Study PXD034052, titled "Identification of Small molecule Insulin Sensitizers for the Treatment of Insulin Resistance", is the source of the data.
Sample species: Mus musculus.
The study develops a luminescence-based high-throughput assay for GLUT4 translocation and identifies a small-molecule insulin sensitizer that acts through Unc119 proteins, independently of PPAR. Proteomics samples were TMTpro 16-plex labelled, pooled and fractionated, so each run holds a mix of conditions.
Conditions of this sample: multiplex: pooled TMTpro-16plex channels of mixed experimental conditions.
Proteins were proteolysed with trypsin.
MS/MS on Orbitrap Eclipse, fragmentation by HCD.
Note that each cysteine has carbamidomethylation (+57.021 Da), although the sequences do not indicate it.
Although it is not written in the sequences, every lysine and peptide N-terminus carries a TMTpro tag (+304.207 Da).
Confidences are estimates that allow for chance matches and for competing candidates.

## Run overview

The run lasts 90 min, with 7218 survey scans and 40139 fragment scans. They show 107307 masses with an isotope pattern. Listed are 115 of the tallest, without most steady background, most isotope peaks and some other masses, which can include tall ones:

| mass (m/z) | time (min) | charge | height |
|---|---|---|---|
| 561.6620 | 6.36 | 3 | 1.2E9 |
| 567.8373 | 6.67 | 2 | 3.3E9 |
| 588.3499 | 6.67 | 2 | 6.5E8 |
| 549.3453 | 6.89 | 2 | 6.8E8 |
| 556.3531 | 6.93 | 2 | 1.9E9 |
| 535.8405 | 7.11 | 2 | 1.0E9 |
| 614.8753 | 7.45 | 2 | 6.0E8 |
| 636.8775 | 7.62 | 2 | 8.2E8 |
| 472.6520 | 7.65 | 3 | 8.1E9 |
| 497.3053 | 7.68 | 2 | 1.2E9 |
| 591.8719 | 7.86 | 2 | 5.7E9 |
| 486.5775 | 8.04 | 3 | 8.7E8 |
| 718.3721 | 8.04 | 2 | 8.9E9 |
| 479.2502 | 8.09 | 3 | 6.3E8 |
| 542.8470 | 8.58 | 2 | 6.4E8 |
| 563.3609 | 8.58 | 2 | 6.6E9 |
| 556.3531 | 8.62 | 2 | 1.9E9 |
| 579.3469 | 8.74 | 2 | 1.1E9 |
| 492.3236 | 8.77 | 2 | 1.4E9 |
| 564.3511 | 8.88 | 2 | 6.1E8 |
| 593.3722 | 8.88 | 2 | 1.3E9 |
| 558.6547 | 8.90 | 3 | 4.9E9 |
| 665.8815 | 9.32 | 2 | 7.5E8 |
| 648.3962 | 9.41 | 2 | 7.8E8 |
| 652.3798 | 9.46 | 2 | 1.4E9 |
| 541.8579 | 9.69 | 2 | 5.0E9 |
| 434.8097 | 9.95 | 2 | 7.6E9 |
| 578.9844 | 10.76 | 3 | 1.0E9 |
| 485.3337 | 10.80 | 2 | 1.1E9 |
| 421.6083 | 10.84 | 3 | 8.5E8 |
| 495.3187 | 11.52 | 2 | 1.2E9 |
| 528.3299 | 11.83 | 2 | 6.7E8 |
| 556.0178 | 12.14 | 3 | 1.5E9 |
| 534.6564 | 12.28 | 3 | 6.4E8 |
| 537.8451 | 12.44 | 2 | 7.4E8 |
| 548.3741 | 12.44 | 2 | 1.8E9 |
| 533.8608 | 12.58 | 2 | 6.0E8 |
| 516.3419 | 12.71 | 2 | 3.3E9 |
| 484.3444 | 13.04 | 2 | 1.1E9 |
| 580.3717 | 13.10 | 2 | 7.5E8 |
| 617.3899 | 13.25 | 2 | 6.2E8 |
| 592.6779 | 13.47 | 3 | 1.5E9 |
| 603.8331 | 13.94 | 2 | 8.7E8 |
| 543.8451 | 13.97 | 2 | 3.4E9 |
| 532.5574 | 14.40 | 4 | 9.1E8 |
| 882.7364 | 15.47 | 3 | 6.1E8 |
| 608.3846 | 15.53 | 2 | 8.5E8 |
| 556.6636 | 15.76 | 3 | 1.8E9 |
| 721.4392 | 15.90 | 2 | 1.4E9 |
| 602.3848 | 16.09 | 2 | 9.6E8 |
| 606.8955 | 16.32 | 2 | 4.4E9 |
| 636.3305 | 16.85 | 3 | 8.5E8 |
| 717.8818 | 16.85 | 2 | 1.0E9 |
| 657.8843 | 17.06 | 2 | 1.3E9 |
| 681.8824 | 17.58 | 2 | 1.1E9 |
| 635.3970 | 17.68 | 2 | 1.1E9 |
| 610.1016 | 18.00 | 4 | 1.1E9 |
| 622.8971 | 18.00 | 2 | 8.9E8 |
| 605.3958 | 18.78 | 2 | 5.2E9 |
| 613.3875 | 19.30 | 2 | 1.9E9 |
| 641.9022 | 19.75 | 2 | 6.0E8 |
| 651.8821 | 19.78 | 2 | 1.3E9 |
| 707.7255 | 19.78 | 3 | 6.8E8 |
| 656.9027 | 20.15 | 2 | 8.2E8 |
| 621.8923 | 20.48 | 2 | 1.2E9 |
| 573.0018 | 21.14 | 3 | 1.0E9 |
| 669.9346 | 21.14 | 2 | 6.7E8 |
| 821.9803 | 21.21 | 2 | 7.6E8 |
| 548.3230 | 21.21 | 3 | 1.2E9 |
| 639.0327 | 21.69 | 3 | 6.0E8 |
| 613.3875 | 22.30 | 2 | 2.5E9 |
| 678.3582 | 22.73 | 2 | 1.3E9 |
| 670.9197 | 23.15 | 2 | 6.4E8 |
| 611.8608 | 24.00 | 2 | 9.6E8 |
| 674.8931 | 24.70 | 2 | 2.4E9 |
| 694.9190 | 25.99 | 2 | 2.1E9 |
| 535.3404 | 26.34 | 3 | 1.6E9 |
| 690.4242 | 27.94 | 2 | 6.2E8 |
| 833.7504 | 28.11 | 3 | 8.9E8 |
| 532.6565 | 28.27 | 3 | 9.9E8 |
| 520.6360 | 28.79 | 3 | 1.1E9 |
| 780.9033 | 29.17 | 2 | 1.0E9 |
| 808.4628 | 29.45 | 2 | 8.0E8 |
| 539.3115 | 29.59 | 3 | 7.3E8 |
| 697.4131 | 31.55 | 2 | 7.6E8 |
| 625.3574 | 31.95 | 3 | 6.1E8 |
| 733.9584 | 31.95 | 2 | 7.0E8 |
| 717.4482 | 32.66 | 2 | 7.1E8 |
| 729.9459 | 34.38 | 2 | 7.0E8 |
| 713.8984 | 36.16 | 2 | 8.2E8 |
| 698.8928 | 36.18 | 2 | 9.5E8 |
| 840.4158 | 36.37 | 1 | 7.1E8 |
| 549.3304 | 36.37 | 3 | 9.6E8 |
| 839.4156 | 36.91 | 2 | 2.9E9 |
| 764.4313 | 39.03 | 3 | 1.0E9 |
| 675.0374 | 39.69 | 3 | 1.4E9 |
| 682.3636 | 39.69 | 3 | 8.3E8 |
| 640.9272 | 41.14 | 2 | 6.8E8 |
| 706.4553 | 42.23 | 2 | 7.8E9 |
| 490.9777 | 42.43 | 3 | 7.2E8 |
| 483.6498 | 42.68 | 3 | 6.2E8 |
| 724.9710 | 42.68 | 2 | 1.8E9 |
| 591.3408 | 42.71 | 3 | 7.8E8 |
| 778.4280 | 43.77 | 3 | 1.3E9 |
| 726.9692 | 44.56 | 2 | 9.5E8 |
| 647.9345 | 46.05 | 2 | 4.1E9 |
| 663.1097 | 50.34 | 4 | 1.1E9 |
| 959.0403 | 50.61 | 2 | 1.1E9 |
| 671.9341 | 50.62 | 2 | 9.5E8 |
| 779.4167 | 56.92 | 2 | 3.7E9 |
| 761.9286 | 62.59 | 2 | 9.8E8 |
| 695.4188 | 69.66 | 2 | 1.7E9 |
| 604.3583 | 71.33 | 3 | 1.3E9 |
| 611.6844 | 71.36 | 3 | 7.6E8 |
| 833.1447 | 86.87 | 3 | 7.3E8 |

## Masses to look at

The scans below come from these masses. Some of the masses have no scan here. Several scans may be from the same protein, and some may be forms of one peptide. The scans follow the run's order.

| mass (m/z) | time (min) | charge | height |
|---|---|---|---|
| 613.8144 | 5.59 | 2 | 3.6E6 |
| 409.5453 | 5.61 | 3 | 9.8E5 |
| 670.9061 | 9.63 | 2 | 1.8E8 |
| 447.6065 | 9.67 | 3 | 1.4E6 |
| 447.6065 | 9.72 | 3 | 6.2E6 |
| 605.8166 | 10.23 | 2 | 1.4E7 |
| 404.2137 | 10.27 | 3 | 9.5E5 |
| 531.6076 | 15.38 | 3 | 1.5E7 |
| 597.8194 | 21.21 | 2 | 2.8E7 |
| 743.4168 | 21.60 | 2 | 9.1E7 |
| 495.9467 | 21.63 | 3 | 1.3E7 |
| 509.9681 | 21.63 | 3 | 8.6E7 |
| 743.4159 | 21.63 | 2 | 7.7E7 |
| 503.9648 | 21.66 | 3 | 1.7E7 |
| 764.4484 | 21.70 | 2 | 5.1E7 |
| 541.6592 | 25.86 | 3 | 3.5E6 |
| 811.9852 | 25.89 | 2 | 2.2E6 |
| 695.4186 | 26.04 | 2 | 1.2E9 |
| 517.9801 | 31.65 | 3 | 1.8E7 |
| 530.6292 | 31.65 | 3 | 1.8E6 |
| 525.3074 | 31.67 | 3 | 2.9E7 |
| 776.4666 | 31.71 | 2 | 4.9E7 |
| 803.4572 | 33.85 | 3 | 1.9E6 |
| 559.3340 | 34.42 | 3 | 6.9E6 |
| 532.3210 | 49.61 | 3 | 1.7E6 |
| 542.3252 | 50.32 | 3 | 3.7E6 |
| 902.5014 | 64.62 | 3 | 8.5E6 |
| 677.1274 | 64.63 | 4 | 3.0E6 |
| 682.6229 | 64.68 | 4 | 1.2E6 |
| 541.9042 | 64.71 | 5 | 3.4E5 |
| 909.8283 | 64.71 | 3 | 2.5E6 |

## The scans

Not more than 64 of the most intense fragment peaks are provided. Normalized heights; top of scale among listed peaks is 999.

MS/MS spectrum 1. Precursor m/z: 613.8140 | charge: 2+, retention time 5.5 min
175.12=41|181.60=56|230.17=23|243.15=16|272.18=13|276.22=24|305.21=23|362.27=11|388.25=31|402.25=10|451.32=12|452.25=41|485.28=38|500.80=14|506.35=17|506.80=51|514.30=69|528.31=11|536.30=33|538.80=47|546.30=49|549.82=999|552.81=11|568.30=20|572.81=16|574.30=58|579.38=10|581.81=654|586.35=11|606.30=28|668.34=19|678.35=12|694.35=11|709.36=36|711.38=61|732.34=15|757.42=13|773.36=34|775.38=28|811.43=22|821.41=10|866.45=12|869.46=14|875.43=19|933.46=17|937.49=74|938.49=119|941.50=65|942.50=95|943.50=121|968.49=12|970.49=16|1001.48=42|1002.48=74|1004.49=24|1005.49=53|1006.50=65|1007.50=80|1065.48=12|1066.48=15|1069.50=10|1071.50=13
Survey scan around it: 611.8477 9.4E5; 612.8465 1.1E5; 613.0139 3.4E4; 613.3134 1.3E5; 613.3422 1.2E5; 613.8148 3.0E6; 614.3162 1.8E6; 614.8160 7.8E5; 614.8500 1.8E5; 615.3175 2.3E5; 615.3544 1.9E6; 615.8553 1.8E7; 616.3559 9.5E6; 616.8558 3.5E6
Assigned peaks: y1 = 175.12 | y3 = 402.25 | y6 = 775.38 | b1 = 452.25 | b3 = 678.35 | y4-CH4SO = 485.28 | y6-CH4SO = 711.38 | b5-CH4SO = 875.43 | parent-CH4SO++ = 581.81 | cleaved tag = 305.21
Sequence: M[+15.9949]PEM[+15.9949]NIR
Probability: 90%
From: AHNAK nucleoprotein (Ahnak, E9Q616)

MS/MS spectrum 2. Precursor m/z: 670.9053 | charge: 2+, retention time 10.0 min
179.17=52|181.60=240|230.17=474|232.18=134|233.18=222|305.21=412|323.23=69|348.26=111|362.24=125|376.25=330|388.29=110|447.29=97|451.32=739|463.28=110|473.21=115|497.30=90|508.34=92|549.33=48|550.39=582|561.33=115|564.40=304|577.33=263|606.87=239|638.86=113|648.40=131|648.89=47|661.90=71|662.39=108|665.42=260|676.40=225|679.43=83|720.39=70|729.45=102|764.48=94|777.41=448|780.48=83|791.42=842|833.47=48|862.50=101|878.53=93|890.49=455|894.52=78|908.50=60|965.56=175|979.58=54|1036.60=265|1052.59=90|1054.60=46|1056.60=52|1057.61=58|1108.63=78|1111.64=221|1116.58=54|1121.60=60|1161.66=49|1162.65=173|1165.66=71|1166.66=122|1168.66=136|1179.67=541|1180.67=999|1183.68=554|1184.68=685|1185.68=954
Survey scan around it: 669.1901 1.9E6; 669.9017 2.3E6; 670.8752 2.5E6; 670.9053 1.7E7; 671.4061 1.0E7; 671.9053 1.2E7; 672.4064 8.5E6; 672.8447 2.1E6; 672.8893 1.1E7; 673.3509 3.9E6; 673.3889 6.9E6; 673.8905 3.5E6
Assigned peaks: y1 = 451.32 | y2 = 550.39 | y3 = 665.42 | y4 = 764.48 | y5 = 878.53 | y6 = 979.58 | b1 = 362.24 | b2 = 463.28 | b3 = 577.33 | b4 = 676.40 | b5 = 791.42 | b6 = 890.49 | a3 = 549.33 | a4 = 648.40 | a6 = 862.50 | parent-H2O++ = 661.90 | parent-NH3++ = 662.39 | cleaved tag = 305.21
Sequence: GTNVDVK
Probability: 98%
From: AHNAK nucleoprotein (Ahnak, E9Q616)

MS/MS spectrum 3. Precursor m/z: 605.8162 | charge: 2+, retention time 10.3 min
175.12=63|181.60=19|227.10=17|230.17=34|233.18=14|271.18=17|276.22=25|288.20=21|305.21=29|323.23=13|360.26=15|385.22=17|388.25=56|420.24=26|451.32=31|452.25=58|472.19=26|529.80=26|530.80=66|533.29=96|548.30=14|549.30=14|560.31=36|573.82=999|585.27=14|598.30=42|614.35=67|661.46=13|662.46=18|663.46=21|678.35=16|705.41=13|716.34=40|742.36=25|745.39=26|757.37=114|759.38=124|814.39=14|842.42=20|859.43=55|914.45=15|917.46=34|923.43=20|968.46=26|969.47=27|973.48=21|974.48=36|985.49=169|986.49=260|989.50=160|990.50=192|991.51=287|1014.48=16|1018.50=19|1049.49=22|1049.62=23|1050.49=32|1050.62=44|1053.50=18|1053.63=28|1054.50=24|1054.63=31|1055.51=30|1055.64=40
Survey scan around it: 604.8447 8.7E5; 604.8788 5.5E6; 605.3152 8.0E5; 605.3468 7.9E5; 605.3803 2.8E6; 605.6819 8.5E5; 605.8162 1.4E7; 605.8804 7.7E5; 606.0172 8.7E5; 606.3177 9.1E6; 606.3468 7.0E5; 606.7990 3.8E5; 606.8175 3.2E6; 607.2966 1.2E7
Against scan 1, this peptide measures about 16.00 Da lighter. Recurring here: that scan's b1, b3 and y1. Shifted by that mass: scan 1's y6 to 759.38.
Assigned peaks: y1 = 175.12 | y2 = 288.20 | y4 = 533.29 | y6 = 759.38 | b1 = 452.25 | b2 = 549.30 | b3 = 678.35 | b5 = 923.43 | y2-NH3 = 271.18 | y3-NH3 = 385.22 | y6-NH3 = 742.36 | b3-CH4SO = 614.35 | b4-CH4SO = 745.39 | b5-CH4SO = 859.43 | b6-H2O = 1018.50 | parent-CH4SO++ = 573.82 | cleaved tag = 305.21
Sequence: M[+15.9949]PEMNIR
Probability: 90%
From: AHNAK nucleoprotein (Ahnak, E9Q616)

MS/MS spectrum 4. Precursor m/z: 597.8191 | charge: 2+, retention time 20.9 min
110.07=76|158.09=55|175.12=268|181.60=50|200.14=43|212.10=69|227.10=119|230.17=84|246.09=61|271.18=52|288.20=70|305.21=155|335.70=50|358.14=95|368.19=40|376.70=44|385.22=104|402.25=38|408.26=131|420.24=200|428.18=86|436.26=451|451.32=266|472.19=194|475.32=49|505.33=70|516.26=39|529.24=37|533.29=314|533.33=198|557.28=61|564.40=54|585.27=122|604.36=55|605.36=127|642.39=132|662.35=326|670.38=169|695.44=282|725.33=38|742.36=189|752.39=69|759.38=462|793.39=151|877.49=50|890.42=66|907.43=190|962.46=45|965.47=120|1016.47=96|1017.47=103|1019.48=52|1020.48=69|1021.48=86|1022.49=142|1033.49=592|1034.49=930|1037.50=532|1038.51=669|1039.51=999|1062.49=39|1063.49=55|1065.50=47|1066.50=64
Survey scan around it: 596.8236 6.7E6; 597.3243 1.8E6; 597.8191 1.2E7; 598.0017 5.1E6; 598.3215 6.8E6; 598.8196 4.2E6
Against scan 3, the neutral mass is about 15.99 Da lighter. The peaks in common include that scan's y1, y2, y4 and y6. Moved by the same mass: that scan's b1 to 436.26, b3 to 662.35, b5 to 907.43.
Assigned peaks: y1 = 175.12 | y2 = 288.20 | y3 = 402.25 | y4 = 533.29 | y6 = 759.38 | b1 = 436.26 | b3 = 662.35 | b4 = 793.39 | b5 = 907.43 | y1-NH3 = 158.09 | y2-NH3 = 271.18 | y3-NH3 = 385.22 | y4-NH3 = 516.26 | y6-NH3 = 742.36 | a1 = 408.26 | internal PEM = 358.14 | internal PEMN = 472.19 | internal PEMNI = 585.27 | cleaved tag = 305.21
Sequence: MPEMNIR
Probability: 95%
From: AHNAK nucleoprotein (Ahnak, E9Q616)

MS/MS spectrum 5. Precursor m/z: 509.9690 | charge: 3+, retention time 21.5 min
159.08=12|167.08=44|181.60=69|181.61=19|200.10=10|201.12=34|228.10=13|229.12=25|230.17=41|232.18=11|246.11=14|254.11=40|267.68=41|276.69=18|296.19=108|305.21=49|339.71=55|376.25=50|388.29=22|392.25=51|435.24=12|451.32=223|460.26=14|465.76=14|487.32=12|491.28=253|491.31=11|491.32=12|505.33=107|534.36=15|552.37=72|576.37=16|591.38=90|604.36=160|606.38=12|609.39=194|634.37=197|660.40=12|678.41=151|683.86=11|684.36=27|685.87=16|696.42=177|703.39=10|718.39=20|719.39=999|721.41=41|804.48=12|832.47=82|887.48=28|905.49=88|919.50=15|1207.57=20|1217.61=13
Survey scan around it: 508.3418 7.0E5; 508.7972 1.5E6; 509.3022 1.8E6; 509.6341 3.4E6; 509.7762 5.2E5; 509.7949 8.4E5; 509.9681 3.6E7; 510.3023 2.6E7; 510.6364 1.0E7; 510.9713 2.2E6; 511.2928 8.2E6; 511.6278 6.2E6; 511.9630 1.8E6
Assigned peaks: y1 = 451.32 | y2 = 552.37 | y2++ = 276.69 | y3 = 609.39 | y4 = 696.42 | b1 = 376.25 | b2 = 491.28 | b3 = 604.36 | b4 = 719.39 | b5 = 832.47 | b6 = 919.50 | y2-H2O = 534.36 | y2-H2O++ = 267.68 | y3-H2O = 591.38 | y3-H2O++ = 296.19 | y4-H2O = 678.41 | y4-H2O++ = 339.71 | a3 = 576.37 | a5 = 804.48 | internal GT = 159.08 | internal IS = 201.12 | internal SGT-H2O = 228.10 | internal DL = 229.12 | internal SGT = 246.11 | cleaved tag = 305.21
Sequence: ADLDISGTK
Probability: 99%
From: AHNAK nucleoprotein (Ahnak, E9Q616)

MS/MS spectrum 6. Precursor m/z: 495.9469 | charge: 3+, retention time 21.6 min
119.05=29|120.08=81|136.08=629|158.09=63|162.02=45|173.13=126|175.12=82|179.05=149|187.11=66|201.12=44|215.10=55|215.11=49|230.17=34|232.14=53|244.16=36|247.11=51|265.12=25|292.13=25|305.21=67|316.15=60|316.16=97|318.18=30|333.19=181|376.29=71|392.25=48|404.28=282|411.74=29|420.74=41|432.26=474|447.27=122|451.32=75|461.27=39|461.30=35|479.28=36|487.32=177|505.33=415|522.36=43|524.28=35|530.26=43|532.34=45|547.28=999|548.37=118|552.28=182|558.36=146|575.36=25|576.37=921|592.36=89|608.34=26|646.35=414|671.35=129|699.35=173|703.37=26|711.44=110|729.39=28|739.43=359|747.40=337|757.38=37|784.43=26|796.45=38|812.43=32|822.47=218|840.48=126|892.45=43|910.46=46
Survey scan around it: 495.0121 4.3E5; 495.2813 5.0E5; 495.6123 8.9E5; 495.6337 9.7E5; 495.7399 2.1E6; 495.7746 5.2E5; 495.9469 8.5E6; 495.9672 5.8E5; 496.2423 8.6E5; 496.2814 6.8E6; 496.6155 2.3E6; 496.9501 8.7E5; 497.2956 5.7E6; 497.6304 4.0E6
Assigned peaks: y1 = 175.12 | y2 = 232.14 | y3 = 333.19 | y4 = 432.26 | y5 = 547.28 | y6 = 646.35 | y7 = 747.40 | y8 = 910.46 | b1 = 404.28 | b2 = 505.33 | b3 = 576.37 | b4 = 739.43 | b5 = 840.48 | y1-NH3 = 158.09 | y2-NH3 = 215.11 | y3-NH3 = 316.16 | y5-NH3 = 530.26 | y7-H2O = 729.39 | y8-H2O = 892.45 | b2-H2O = 487.32 | b3-H2O = 558.36 | b5-H2O = 822.47 | a1 = 376.29 | a3 = 548.37 | a4 = 711.44 | internal TV-CO = 173.13 | internal VD-CO = 187.11 | internal TV = 201.12 | internal VD = 215.10 | internal YT-H2O = 247.11 | internal YT = 265.12 | internal TVD = 316.15 | imm(Y) = 136.08 | cleaved tag = 305.21
Sequence: VTAYTVDVTGR
Probability: 99%
From: AHNAK nucleoprotein (Ahnak, E9Q616)

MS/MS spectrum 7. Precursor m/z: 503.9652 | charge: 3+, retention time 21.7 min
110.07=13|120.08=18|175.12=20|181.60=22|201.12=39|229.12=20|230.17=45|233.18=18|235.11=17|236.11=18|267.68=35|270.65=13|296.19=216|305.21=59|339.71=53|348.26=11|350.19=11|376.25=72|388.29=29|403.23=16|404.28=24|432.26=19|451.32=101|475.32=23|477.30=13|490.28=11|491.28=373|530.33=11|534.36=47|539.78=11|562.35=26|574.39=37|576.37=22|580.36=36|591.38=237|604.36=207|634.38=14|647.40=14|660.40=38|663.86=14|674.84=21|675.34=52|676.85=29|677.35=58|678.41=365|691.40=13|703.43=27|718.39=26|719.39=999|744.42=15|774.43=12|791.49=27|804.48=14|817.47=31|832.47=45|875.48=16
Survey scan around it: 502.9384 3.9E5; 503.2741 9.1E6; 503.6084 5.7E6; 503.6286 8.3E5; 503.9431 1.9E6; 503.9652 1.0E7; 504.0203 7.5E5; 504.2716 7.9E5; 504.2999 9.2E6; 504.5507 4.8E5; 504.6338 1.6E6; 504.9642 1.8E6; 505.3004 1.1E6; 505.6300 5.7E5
Relative to scan 5, the neutral mass is about 18.01 Da lighter. Shared peaks include that scan's b1, b2, b3, b4, b5 and y1. Moved by the same mass, divided by the ion's charge: that scan's y2 to 534.36, y2++ to 267.68, y3 to 591.38, y4 to 678.41.
Assigned peaks: y1 = 451.32 | y2 = 534.36 | y2++ = 267.68 | y3 = 591.38 | y3++ = 296.19 | y4 = 678.41 | y4++ = 339.71 | y5 = 791.49 | b1 = 376.25 | b2 = 491.28 | b3 = 604.36 | b4 = 719.39 | b5 = 832.47 | y4-H2O = 660.40 | a1 = 348.26 | a3 = 576.37 | a4 = 691.40 | a5 = 804.48 | internal IS = 201.12 | internal DL = 229.12 | cleaved tag = 305.21
Sequence: ADLDISGT[-18.0106]K
Probability: 90%
From: AHNAK nucleoprotein (Ahnak, E9Q616)

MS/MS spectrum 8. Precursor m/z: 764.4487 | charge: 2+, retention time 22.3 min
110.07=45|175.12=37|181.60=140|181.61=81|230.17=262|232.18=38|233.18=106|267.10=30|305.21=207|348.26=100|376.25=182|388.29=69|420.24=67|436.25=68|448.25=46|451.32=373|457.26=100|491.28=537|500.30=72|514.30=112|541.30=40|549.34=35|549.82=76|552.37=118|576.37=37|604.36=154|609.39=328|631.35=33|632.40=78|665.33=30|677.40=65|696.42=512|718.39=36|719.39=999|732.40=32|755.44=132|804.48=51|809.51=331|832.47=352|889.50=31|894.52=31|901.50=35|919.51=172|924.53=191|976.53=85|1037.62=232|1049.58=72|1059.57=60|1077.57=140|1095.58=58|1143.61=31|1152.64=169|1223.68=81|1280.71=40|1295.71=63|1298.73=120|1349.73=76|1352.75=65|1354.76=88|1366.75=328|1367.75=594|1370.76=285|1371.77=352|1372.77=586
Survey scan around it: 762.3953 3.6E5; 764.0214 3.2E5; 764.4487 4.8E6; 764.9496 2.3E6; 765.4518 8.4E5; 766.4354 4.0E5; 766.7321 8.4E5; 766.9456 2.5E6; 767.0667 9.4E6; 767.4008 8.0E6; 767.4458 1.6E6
The same neutral mass as scan 5, at another charge. Shared peaks include that scan's b3, b4, b5, b6, y1, y2, y3 and y4.
Assigned peaks: y1 = 451.32 | y2 = 552.37 | y3 = 609.39 | y4 = 696.42 | y5 = 809.51 | y6 = 924.53 | y7 = 1037.62 | y8 = 1152.64 | b1 = 376.25 | b2 = 491.28 | b3 = 604.36 | b4 = 719.39 | b5 = 832.47 | b6 = 919.51 | b7 = 976.53 | b8 = 1077.57 | b6-H2O = 901.50 | b8-H2O = 1059.57 | a1 = 348.26 | a3 = 576.37 | a5 = 804.48 | a8 = 1049.58 | parent-H2O++ = 755.44 | cleaved tag = 305.21
Sequence: ADLDISGTK
Probability: 99%
From: AHNAK nucleoprotein (Ahnak, E9Q616)

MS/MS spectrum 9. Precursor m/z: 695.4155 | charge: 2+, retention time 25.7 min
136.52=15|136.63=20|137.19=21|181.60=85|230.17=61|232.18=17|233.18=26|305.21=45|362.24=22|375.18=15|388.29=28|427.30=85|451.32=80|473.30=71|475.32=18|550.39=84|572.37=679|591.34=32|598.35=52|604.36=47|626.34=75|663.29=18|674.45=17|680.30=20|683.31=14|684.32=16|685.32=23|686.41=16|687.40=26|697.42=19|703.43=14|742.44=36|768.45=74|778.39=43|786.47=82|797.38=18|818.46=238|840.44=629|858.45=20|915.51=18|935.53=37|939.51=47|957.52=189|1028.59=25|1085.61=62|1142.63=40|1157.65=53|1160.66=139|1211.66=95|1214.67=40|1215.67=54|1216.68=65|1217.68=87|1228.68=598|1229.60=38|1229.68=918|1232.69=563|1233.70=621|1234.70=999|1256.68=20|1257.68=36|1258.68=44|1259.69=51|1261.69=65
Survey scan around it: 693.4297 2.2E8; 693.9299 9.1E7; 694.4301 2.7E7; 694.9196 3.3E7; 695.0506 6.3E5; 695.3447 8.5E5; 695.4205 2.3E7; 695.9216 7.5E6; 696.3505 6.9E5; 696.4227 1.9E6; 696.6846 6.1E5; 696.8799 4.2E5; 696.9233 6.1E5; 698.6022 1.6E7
Assigned peaks: y1 = 451.32 | y2 = 550.39 | y3 = 687.40 | y4 = 786.47 | y5 = 915.51 | y6 = 1028.59 | b1 = 362.24 | b2 = 475.32 | b3 = 604.36 | b4 = 703.43 | b5 = 840.44 | b6 = 939.51 | y4-H2O = 768.45 | parent-H2O++ = 686.41 | cleaved tag = 305.21
Sequence: GLEVDVK with a sodium ion in place of a proton (+21.982 Da) (unlocalised)
Probability: 90%
From: AHNAK nucleoprotein (Ahnak, E9Q616)

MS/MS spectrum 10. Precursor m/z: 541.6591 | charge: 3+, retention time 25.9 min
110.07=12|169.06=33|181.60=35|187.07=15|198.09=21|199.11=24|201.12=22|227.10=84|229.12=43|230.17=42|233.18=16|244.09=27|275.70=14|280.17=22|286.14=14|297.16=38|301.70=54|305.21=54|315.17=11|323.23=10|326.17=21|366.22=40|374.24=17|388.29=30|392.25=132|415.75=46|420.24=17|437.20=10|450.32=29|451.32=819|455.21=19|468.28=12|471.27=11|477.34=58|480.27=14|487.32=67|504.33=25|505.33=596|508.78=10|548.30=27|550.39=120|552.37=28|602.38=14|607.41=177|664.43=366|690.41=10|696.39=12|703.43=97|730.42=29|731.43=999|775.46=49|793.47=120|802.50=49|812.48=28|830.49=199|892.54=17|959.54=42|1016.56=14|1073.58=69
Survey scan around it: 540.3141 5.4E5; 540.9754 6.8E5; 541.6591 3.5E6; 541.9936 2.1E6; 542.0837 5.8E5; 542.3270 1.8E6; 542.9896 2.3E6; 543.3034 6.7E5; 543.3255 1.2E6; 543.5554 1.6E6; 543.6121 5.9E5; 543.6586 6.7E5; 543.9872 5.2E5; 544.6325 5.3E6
Assigned peaks: y1 = 451.32 | y2 = 550.39 | y2++ = 275.70 | y3 = 607.41 | y4 = 664.43 | y5 = 793.47 | y6 = 892.54 | b1 = 392.25 | b2 = 505.33 | b3 = 602.38 | b4 = 731.43 | b5 = 830.49 | b6 = 959.54 | b7 = 1016.56 | b8 = 1073.58 | y5-H2O = 775.46 | b2-H2O = 487.32 | b5-H2O = 812.48 | a2 = 477.34 | a4 = 703.43 | a5 = 802.50 | internal EG-H2O = 169.06 | internal EG = 187.07 | internal PE-CO = 199.11 | internal EV-CO = 201.12 | internal PE = 227.10 | internal EV = 229.12 | internal EGG = 244.09 | internal VEG = 286.14 | internal PEV = 326.17 | internal PEVE = 455.21 | cleaved tag = 305.21
Sequence: SLPEVEGGVK
Probability: 99%
From: AHNAK nucleoprotein (Ahnak, E9Q616)

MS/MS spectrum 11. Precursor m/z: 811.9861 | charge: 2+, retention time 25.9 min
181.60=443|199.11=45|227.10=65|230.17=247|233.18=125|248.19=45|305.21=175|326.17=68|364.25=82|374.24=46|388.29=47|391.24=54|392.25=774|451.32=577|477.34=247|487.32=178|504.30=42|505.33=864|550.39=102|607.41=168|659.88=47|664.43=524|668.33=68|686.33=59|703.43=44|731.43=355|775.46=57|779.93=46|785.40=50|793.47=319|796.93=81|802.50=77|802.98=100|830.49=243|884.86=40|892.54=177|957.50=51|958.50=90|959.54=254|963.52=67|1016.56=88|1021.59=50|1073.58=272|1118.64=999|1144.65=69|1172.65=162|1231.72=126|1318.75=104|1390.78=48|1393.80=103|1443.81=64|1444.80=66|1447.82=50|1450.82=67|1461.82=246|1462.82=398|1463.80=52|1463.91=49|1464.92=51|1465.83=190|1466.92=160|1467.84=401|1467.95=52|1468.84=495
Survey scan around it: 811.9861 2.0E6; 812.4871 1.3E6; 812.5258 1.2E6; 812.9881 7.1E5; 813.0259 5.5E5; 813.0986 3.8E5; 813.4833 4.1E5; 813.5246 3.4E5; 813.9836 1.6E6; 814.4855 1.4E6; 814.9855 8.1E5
Same neutral mass as scan 10, in a different charge state and at about the same time. Recurring here: scan 10's b7, b8, y1, y2, y3, y4, y5 and y6.
Assigned peaks: y1 = 451.32 | y2 = 550.39 | y3 = 607.41 | y4 = 664.43 | y5 = 793.47 | y6 = 892.54 | y7 = 1021.59 | y8 = 1118.64 | y9 = 1231.72 | b1 = 392.25 | b2 = 505.33 | b4 = 731.43 | b5 = 830.49 | b6 = 959.54 | b7 = 1016.56 | b8 = 1073.58 | b9 = 1172.65 | y5-H2O = 775.46 | b2-H2O = 487.32 | a1 = 364.25 | a2 = 477.34 | a4 = 703.43 | a5 = 802.50 | a9 = 1144.65 | parent-H2O++ = 802.98 | internal PE-CO = 199.11 | internal PE = 227.10 | internal PEV = 326.17 | cleaved tag = 305.21
Sequence: SLPEVEGGVK
Probability: 99%
From: AHNAK nucleoprotein (Ahnak, E9Q616)

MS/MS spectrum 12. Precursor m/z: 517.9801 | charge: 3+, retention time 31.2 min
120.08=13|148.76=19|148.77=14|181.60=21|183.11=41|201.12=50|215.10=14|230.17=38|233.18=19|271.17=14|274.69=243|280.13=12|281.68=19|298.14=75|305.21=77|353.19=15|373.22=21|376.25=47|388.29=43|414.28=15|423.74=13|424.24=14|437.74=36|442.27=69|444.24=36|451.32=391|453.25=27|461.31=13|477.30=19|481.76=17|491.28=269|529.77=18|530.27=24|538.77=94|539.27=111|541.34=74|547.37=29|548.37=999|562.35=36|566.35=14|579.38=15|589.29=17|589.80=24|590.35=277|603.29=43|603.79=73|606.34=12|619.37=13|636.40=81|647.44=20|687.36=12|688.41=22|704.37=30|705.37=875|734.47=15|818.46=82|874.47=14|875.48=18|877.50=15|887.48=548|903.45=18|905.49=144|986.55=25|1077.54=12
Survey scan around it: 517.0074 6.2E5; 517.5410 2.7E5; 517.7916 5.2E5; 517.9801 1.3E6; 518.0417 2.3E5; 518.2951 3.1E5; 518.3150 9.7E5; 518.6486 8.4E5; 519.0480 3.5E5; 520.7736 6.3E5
Assigned peaks: y1 = 451.32 | y2 = 548.37 | y2++ = 274.69 | y3 = 647.44 | y4 = 734.47 | b1 = 376.25 | b2 = 491.28 | b3 = 590.35 | b4 = 705.37 | b5 = 818.46 | b6 = 905.49 | b4-H2O = 687.36 | b6-H2O = 887.48 | b7-H2O = 986.55 | a3 = 562.35 | a6 = 877.50 | internal IS-H2O = 183.11 | internal IS = 201.12 | internal DV = 215.10 | cleaved tag = 305.21
Sequence: ADVDISVPK
Probability: 99%
From: AHNAK nucleoprotein (Ahnak, E9Q616)

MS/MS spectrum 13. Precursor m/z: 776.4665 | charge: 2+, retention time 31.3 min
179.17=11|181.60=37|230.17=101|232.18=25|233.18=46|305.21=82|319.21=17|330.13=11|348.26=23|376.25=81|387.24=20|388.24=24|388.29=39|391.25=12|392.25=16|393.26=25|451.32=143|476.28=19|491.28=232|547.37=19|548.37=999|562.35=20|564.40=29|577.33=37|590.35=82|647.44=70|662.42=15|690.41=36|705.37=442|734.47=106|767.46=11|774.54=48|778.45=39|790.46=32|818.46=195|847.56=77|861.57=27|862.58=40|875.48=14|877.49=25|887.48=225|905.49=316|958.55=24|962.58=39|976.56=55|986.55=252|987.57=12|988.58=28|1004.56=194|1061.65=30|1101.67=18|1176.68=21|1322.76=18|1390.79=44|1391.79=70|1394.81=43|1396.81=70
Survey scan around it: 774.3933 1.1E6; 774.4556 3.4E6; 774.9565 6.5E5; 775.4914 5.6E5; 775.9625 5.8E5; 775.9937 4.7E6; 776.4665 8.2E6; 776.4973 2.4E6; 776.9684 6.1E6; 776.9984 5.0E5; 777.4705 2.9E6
The same neutral mass as scan 12, in a different charge state and at about the same time. The peaks in common include that scan's b3, b4, b5, b6, y1, y2, y3 and y4.
Assigned peaks: y1 = 451.32 | y2 = 548.37 | y3 = 647.44 | y4 = 734.47 | y5 = 847.56 | y6 = 962.58 | y7 = 1061.65 | y8 = 1176.68 | b1 = 376.25 | b2 = 491.28 | b3 = 590.35 | b4 = 705.37 | b5 = 818.46 | b6 = 905.49 | b7 = 1004.56 | b6-H2O = 887.48 | b7-H2O = 986.55 | a1 = 348.26 | a3 = 562.35 | a5 = 790.46 | a6 = 877.49 | a7 = 976.56 | parent-H2O++ = 767.46 | internal DVD = 330.13 | cleaved tag = 305.21
Sequence: ADVDISVPK
Probability: 99%
From: AHNAK nucleoprotein (Ahnak, E9Q616)

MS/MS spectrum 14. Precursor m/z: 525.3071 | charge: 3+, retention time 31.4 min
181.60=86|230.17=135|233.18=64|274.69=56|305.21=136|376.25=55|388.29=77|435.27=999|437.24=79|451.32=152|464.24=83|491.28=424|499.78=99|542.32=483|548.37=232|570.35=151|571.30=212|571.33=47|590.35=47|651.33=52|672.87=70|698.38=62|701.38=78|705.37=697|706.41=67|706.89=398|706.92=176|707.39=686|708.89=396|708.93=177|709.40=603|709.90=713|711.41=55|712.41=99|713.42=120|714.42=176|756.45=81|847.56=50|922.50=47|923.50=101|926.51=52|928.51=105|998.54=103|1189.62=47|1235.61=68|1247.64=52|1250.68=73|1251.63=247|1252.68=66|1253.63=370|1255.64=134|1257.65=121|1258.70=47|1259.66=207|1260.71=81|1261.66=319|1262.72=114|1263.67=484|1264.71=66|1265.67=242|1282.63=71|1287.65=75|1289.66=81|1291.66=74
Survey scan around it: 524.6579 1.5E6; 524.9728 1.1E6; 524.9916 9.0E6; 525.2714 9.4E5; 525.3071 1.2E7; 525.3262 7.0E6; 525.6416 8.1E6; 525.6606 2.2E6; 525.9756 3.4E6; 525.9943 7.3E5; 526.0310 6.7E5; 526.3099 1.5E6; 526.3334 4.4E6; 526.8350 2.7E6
Assigned peaks: none made
Sequence: unidentified

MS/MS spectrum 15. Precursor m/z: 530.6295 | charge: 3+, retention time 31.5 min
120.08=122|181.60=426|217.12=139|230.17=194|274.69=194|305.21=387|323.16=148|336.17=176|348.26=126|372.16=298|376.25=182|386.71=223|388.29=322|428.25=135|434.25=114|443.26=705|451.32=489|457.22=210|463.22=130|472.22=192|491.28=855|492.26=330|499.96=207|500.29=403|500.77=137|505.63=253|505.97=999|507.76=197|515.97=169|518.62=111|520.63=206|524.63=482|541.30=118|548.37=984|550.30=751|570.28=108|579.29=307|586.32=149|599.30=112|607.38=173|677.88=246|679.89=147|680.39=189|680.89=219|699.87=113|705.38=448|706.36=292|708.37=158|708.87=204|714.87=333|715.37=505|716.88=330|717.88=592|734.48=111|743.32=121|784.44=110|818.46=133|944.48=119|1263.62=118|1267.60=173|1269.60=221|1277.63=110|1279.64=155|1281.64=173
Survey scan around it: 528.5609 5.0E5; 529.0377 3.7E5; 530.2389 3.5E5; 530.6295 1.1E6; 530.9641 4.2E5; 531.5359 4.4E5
Assigned peaks: none made
Sequence: unknown

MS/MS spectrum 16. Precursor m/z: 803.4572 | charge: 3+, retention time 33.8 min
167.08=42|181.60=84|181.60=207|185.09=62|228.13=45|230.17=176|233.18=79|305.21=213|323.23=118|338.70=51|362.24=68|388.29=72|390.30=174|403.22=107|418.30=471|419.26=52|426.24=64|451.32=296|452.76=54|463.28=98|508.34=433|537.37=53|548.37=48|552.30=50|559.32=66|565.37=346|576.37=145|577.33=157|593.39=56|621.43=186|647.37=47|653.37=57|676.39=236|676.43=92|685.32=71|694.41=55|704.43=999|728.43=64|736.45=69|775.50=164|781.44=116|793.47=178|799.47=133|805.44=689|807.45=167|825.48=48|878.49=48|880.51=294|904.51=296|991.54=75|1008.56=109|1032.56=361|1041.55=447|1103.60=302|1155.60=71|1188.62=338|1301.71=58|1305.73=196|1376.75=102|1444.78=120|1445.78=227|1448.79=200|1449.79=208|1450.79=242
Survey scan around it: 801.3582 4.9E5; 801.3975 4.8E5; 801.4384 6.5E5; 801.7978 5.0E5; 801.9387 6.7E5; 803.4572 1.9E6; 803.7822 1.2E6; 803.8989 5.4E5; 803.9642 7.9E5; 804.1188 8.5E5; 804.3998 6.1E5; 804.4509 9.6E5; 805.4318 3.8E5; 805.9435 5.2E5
Assigned peaks: y1 = 451.32 | y2 = 508.34 | y3 = 621.43 | y4 = 736.45 | y5 = 793.47 | y6 = 880.51 | y7 = 1008.56 | y10 = 1305.73 | y10++ = 653.37 | b1 = 362.24 | b4 = 577.33 | b5 = 676.39 | b6 = 805.44 | b7 = 904.51 | b8 = 1032.56 | b9 = 1103.60 | y7-NH3 = 991.54 | b4-H2O = 559.32 | internal PSLQ = 426.24 | cleaved tag = 305.21
Sequence: GAGSVEVQAPSLQSGDIGK
Probability: 90%
From: AHNAK nucleoprotein (Ahnak, E9Q616)

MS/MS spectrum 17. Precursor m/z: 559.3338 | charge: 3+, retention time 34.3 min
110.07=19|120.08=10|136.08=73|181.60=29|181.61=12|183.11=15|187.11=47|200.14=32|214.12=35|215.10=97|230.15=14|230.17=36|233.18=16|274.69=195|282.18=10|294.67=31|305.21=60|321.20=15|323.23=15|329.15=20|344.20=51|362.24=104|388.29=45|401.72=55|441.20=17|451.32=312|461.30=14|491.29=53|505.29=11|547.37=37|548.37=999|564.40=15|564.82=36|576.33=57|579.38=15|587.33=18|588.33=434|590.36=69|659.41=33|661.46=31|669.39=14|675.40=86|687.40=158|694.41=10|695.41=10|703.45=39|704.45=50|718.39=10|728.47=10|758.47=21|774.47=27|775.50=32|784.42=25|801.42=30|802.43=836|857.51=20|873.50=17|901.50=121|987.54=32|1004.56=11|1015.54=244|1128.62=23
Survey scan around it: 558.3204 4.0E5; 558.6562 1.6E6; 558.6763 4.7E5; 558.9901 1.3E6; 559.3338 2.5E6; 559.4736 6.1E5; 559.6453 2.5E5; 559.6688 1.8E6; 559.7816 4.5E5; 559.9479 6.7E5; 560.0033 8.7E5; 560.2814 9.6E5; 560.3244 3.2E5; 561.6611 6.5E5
Assigned peaks: y1 = 451.32 | y2 = 548.37 | y2++ = 274.69 | y3 = 661.46 | y4 = 775.50 | b1 = 362.24 | b3 = 588.33 | b4 = 687.40 | b5 = 802.43 | b6 = 901.50 | b7 = 1015.54 | b8 = 1128.62 | y4-NH3 = 758.47 | b4-H2O = 669.39 | b5-H2O = 784.42 | a4 = 659.41 | a6 = 873.50 | a7 = 987.54 | internal VD-CO = 187.11 | internal VN = 214.12 | internal VD = 215.10 | internal DVN = 329.15 | internal PEVD = 441.20 | cleaved tag = 305.21
Sequence: GPEVDVNLPK
Probability: 99%
From: AHNAK nucleoprotein (Ahnak, E9Q616)

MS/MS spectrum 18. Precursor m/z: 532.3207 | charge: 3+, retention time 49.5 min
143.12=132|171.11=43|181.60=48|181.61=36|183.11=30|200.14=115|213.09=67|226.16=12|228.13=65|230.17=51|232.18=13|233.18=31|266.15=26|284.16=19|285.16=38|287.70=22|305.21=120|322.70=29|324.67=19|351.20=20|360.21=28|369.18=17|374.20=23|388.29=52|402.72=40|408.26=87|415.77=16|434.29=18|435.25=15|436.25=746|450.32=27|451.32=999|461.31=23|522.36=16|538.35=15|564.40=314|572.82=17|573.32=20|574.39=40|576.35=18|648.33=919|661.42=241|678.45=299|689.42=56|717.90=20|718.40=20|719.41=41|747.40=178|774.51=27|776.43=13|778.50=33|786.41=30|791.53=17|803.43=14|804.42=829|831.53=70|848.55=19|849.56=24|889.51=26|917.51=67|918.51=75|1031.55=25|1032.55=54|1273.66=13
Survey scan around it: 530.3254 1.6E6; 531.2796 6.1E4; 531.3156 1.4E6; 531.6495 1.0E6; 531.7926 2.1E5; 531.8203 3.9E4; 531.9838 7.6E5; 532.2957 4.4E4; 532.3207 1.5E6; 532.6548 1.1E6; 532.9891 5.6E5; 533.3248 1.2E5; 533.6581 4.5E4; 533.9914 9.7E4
Assigned peaks: y1 = 451.32 | y1++ = 226.16 | y2 = 564.40 | y3 = 678.45 | y4 = 791.53 | y5 = 848.55 | b1 = 436.25 | b3 = 648.33 | b4 = 747.40 | b5 = 804.42 | b6 = 917.51 | b7 = 1031.55 | y1-NH3 = 434.29 | y3-NH3 = 661.42 | y4-NH3 = 774.51 | y5-NH3 = 831.53 | b5-H2O = 786.41 | a1 = 408.26 | a4 = 719.41 | a5 = 776.43 | a6 = 889.51 | internal GL-CO = 143.12 | internal GL = 171.11 | internal LN-CO = 200.14 | internal PD = 213.09 | internal LN = 228.13 | internal GLN = 285.16 | internal PDVG = 369.18 | cleaved tag = 305.21 | b6 isotope = 918.51
Sequence: MPDVGLNLK
Probability: 99%
From: AHNAK nucleoprotein (Ahnak, E9Q616)

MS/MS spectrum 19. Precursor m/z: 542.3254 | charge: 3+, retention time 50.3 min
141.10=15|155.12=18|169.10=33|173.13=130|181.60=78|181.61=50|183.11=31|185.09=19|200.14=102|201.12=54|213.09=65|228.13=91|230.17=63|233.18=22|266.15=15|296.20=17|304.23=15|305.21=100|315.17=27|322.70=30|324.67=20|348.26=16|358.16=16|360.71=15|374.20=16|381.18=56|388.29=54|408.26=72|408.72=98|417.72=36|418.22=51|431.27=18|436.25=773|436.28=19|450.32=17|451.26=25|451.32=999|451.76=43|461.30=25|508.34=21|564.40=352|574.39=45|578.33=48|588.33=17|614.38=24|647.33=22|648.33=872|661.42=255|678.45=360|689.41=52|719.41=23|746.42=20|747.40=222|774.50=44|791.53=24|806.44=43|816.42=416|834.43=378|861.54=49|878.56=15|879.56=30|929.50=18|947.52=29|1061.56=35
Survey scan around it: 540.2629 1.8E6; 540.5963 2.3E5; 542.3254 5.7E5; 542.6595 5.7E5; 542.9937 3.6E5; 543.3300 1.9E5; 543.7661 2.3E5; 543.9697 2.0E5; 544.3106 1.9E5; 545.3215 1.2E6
Assigned peaks: y1 = 451.32 | y2 = 564.40 | y3 = 678.45 | y4 = 791.53 | y5 = 878.56 | b1 = 436.25 | b3 = 648.33 | b4 = 747.40 | b5 = 834.43 | b6 = 947.52 | b7 = 1061.56 | y3-NH3 = 661.42 | y4-NH3 = 774.50 | y5-NH3 = 861.54 | y5-NH3++ = 431.27 | b5-H2O = 816.42 | b6-H2O = 929.50 | a1 = 408.26 | a4 = 719.41 | a5 = 806.44 | internal SL-CO = 173.13 | internal SL-H2O = 183.11 | internal PD-CO = 185.09 | internal LN-CO = 200.14 | internal SL = 201.12 | internal PD = 213.09 | internal LN = 228.13 | internal SLN = 315.17 | cleaved tag = 305.21
Sequence: MPDVSLNLK
Probability: 99%
From: AHNAK nucleoprotein (Ahnak, E9Q616)

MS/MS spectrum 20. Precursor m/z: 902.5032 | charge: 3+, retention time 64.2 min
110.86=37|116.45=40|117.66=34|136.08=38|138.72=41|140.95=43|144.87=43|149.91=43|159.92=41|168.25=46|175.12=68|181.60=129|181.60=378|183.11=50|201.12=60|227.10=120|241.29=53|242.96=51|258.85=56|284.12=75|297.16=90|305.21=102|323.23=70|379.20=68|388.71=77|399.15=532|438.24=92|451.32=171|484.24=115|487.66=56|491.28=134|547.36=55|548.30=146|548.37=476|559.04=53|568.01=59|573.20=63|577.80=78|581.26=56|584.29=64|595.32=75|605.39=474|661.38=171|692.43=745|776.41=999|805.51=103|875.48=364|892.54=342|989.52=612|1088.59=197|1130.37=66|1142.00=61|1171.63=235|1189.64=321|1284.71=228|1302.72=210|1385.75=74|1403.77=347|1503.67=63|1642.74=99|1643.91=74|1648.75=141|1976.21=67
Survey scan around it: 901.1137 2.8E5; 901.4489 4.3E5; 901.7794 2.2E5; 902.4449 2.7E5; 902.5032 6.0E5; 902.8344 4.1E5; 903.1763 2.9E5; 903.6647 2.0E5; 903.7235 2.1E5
Assigned peaks: y1 = 451.32 | y2 = 548.37 | y3 = 605.39 | y4 = 692.43 | y5 = 805.51 | y6 = 892.54 | y11 = 1403.77 | b2 = 491.28 | b3 = 548.30 | b4 = 661.38 | b5 = 776.41 | b6 = 875.48 | b7 = 989.52 | b8 = 1088.59 | b9 = 1189.64 | b10 = 1302.72 | y11-H2O = 1385.75 | b9-H2O = 1171.63 | b10-H2O = 1284.71 | internal VT-H2O = 183.11 | internal VT = 201.12 | internal PE = 227.10 | internal PEG = 284.12 | internal PEGD = 399.15 | cleaved tag = 305.21
Sequence: GEGLDVNVTLPEGDISISGPK
Probability: 99%
From: AHNAK nucleoprotein (Ahnak, E9Q616)

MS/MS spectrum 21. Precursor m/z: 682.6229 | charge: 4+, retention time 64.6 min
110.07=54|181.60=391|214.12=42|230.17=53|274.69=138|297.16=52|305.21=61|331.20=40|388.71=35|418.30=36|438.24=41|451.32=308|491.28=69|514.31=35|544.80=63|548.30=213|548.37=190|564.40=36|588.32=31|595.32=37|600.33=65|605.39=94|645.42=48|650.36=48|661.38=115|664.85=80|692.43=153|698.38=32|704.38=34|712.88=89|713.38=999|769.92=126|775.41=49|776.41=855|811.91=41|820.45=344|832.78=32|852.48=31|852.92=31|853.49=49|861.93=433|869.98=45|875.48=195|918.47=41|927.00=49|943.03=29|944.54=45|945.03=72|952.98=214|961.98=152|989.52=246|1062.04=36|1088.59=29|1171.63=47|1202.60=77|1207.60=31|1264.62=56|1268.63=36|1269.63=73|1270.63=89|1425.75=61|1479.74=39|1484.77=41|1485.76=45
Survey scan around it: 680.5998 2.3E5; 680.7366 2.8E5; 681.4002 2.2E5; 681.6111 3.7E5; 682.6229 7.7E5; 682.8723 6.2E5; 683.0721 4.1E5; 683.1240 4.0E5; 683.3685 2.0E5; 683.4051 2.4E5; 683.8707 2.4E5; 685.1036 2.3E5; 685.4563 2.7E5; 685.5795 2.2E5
Compared with scan 20, this peptide measures about 21.97 Da heavier. Recurring here: scan 20's b5, b6, b7, b8, y1, y2, y3 and y4. Moved by the same mass: scan 20's y11 to 1425.75.
Assigned peaks: y1 = 451.32 | y2 = 548.37 | y2++ = 274.69 | y3 = 605.39 | y4 = 692.43 | y9++ = 600.33 | y10++ = 664.85 | y11 = 1425.75 | y11++ = 713.38 | y12++ = 769.92 | y13++ = 820.45 | y14++ = 869.98 | y15++ = 927.00 | b2 = 491.28 | b3 = 548.30 | b4 = 661.38 | b5 = 776.41 | b6 = 875.48 | b7 = 989.52 | b8 = 1088.59 | y11-H2O++ = 704.38 | b9-H2O = 1171.63 | internal VN = 214.12 | cleaved tag = 305.21
Sequence: GEGLDVNVTLPEGDISISGPK, carrying a sodium ion in place of a proton (+21.982 Da) at an undetermined site
Probability: 90%
From: AHNAK nucleoprotein (Ahnak, E9Q616)

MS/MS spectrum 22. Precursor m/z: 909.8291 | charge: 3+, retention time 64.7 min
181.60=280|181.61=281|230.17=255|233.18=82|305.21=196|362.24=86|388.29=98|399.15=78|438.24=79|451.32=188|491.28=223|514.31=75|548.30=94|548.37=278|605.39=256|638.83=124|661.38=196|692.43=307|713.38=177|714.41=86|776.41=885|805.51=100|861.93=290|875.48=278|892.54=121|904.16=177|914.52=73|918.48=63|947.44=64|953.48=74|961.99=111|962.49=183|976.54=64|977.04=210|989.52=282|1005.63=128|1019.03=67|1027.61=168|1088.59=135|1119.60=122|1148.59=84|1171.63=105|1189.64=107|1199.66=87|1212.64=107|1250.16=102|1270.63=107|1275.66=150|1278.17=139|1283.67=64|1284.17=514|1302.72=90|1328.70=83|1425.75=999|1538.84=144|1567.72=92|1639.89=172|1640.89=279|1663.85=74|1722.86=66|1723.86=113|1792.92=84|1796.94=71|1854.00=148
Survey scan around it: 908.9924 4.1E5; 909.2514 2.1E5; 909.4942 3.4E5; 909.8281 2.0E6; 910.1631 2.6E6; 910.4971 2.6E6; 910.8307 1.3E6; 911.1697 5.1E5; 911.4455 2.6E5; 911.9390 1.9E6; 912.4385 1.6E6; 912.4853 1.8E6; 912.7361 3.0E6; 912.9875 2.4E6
The same neutral mass as scan 21, at another charge and at about the same time. Recurring here: scan 21's b7, b8, y1, y2, y3, y4, y11 and y11++.
Assigned peaks: y1 = 451.32 | y2 = 548.37 | y3 = 605.39 | y4 = 692.43 | y5 = 805.51 | y6 = 892.54 | y7 = 1005.63 | y9 = 1199.66 | y10 = 1328.70 | y11 = 1425.75 | y11++ = 713.38 | y12 = 1538.84 | y13 = 1639.89 | y16++ = 976.54 | b1 = 362.24 | b2 = 491.28 | b3 = 548.30 | b4 = 661.38 | b5 = 776.41 | b6 = 875.48 | b7 = 989.52 | b8 = 1088.59 | b9 = 1189.64 | b10 = 1302.72 | b14 = 1722.86 | y15-NH3++ = 918.48 | b9-H2O = 1171.63 | parent-NH3+++ = 904.16 | cleaved tag = 305.21 | y13 isotope = 1640.89 | b14 isotope = 1723.86
Sequence: GEGLDVNVTLPEGDISISGPK with a sodium ion in place of a proton (+21.982 Da) (unlocalised)
Probability: 90%
From: AHNAK nucleoprotein (Ahnak, E9Q616)

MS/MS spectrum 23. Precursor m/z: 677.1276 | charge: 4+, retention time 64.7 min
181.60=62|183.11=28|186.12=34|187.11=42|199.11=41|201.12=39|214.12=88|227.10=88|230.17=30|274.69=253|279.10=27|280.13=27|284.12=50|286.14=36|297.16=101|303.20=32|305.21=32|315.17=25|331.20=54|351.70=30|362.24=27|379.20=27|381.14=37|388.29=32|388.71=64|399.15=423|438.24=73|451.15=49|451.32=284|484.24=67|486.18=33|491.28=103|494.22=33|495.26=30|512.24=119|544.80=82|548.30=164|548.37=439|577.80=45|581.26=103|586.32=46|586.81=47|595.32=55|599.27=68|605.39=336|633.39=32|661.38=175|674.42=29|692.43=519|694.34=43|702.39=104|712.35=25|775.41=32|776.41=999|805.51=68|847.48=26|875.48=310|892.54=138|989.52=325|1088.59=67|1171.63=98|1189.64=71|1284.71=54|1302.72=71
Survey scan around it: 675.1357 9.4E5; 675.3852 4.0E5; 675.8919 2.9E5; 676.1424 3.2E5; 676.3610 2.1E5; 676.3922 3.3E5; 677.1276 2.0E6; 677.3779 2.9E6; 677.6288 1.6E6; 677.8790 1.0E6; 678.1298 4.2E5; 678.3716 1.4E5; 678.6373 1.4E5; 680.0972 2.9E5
The same neutral mass as scan 20, at another charge and at about the same time. Recurring here: scan 20's b9, b10, y1, y2, y3, y4, y5 and y6.
Assigned peaks: y1 = 451.32 | y2 = 548.37 | y2++ = 274.69 | y3 = 605.39 | y3++ = 303.20 | y4 = 692.43 | y5 = 805.51 | y6 = 892.54 | y11++ = 702.39 | b1 = 362.24 | b2 = 491.28 | b3 = 548.30 | b4 = 661.38 | b5 = 776.41 | b6 = 875.48 | b7 = 989.52 | b8 = 1088.59 | b9 = 1189.64 | b10 = 1302.72 | y4-H2O = 674.42 | b9-H2O = 1171.63 | b10-H2O = 1284.71 | a4 = 633.39 | a6 = 847.48 | internal VT-H2O = 183.11 | internal VN-CO = 186.12 | internal PE-CO = 199.11 | internal VT = 201.12 | internal VN = 214.12 | internal PE = 227.10 | internal PEG = 284.12 | internal GLD = 286.14 | internal NVT-H2O = 297.16 | internal NVT = 315.17 | internal PEGD = 399.15 | internal PEGDI = 512.24 | internal PEGDIS = 599.27 | cleaved tag = 305.21
Sequence: GEGLDVNVTLPEGDISISGPK
Probability: 99%
From: AHNAK nucleoprotein (Ahnak, E9Q616)

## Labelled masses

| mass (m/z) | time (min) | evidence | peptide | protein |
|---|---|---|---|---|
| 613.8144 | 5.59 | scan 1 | M[+15.9949]PEM[+15.9949]NIR | Ahnak |
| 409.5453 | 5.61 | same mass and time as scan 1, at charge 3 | M[+15.9949]PEM[+15.9949]NIR | Ahnak |
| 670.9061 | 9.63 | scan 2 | GTNVDVK | Ahnak |
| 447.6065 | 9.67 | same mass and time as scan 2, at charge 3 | GTNVDVK | Ahnak |
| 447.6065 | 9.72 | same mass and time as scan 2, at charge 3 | GTNVDVK | Ahnak |
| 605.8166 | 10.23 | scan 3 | M[+15.9949]PEMNIR | Ahnak |
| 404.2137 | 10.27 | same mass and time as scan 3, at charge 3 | M[+15.9949]PEMNIR | Ahnak |
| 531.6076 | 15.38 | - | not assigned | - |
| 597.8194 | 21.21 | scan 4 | MPEMNIR | Ahnak |
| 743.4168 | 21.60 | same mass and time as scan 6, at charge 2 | VTAYTVDVTGR | Ahnak |
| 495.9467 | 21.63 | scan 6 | VTAYTVDVTGR | Ahnak |
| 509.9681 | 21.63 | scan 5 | ADLDISGTK | Ahnak |
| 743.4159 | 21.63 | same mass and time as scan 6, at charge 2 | VTAYTVDVTGR | Ahnak |
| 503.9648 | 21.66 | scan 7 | ADLDISGT[-18.0106]K | Ahnak |
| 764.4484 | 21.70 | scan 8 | ADLDISGTK | Ahnak |
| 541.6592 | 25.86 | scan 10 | SLPEVEGGVK | Ahnak |
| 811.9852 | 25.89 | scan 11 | SLPEVEGGVK | Ahnak |
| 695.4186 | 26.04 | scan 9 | GLEVDVK and a sodium ion in place of a proton (+21.982 Da), position not fixed by the fragments | Ahnak |
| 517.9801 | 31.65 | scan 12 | ADVDISVPK | Ahnak |
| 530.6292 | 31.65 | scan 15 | not assigned | - |
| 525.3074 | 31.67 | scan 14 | not assigned | - |
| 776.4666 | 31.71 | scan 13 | ADVDISVPK | Ahnak |
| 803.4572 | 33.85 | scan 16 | GAGSVEVQAPSLQSGDIGK | Ahnak |
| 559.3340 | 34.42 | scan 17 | GPEVDVNLPK | Ahnak |
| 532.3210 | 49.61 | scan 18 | MPDVGLNLK | Ahnak |
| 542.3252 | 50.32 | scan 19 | MPDVSLNLK | Ahnak |
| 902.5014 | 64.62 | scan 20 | GEGLDVNVTLPEGDISISGPK | Ahnak |
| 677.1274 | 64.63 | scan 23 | GEGLDVNVTLPEGDISISGPK | Ahnak |
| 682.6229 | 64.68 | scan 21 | GEGLDVNVTLPEGDISISGPK + a sodium ion in place of a proton (+21.982 Da) (site open) | Ahnak |
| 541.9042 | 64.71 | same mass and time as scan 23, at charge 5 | GEGLDVNVTLPEGDISISGPK | Ahnak |
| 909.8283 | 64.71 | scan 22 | GEGLDVNVTLPEGDISISGPK with a sodium ion in place of a proton (+21.982 Da); the site is not settled | Ahnak |

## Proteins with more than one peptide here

- Scans 1, 2, 3, 4, 5, 6, 7, 8, 9, 10, 11, 12, 13, 16, 17, 18, 19, 20, 21, 22 and 23: 12 peptides of AHNAK nucleoprotein (Ahnak, E9Q616). These scans cover residues 158-168, 287-305, 606-612, 644-664, 765-783, 807-813, 1024-1032, 1467-1476, 1574-1582, 1700-1708 and 1931-1937 of its 5656 residues.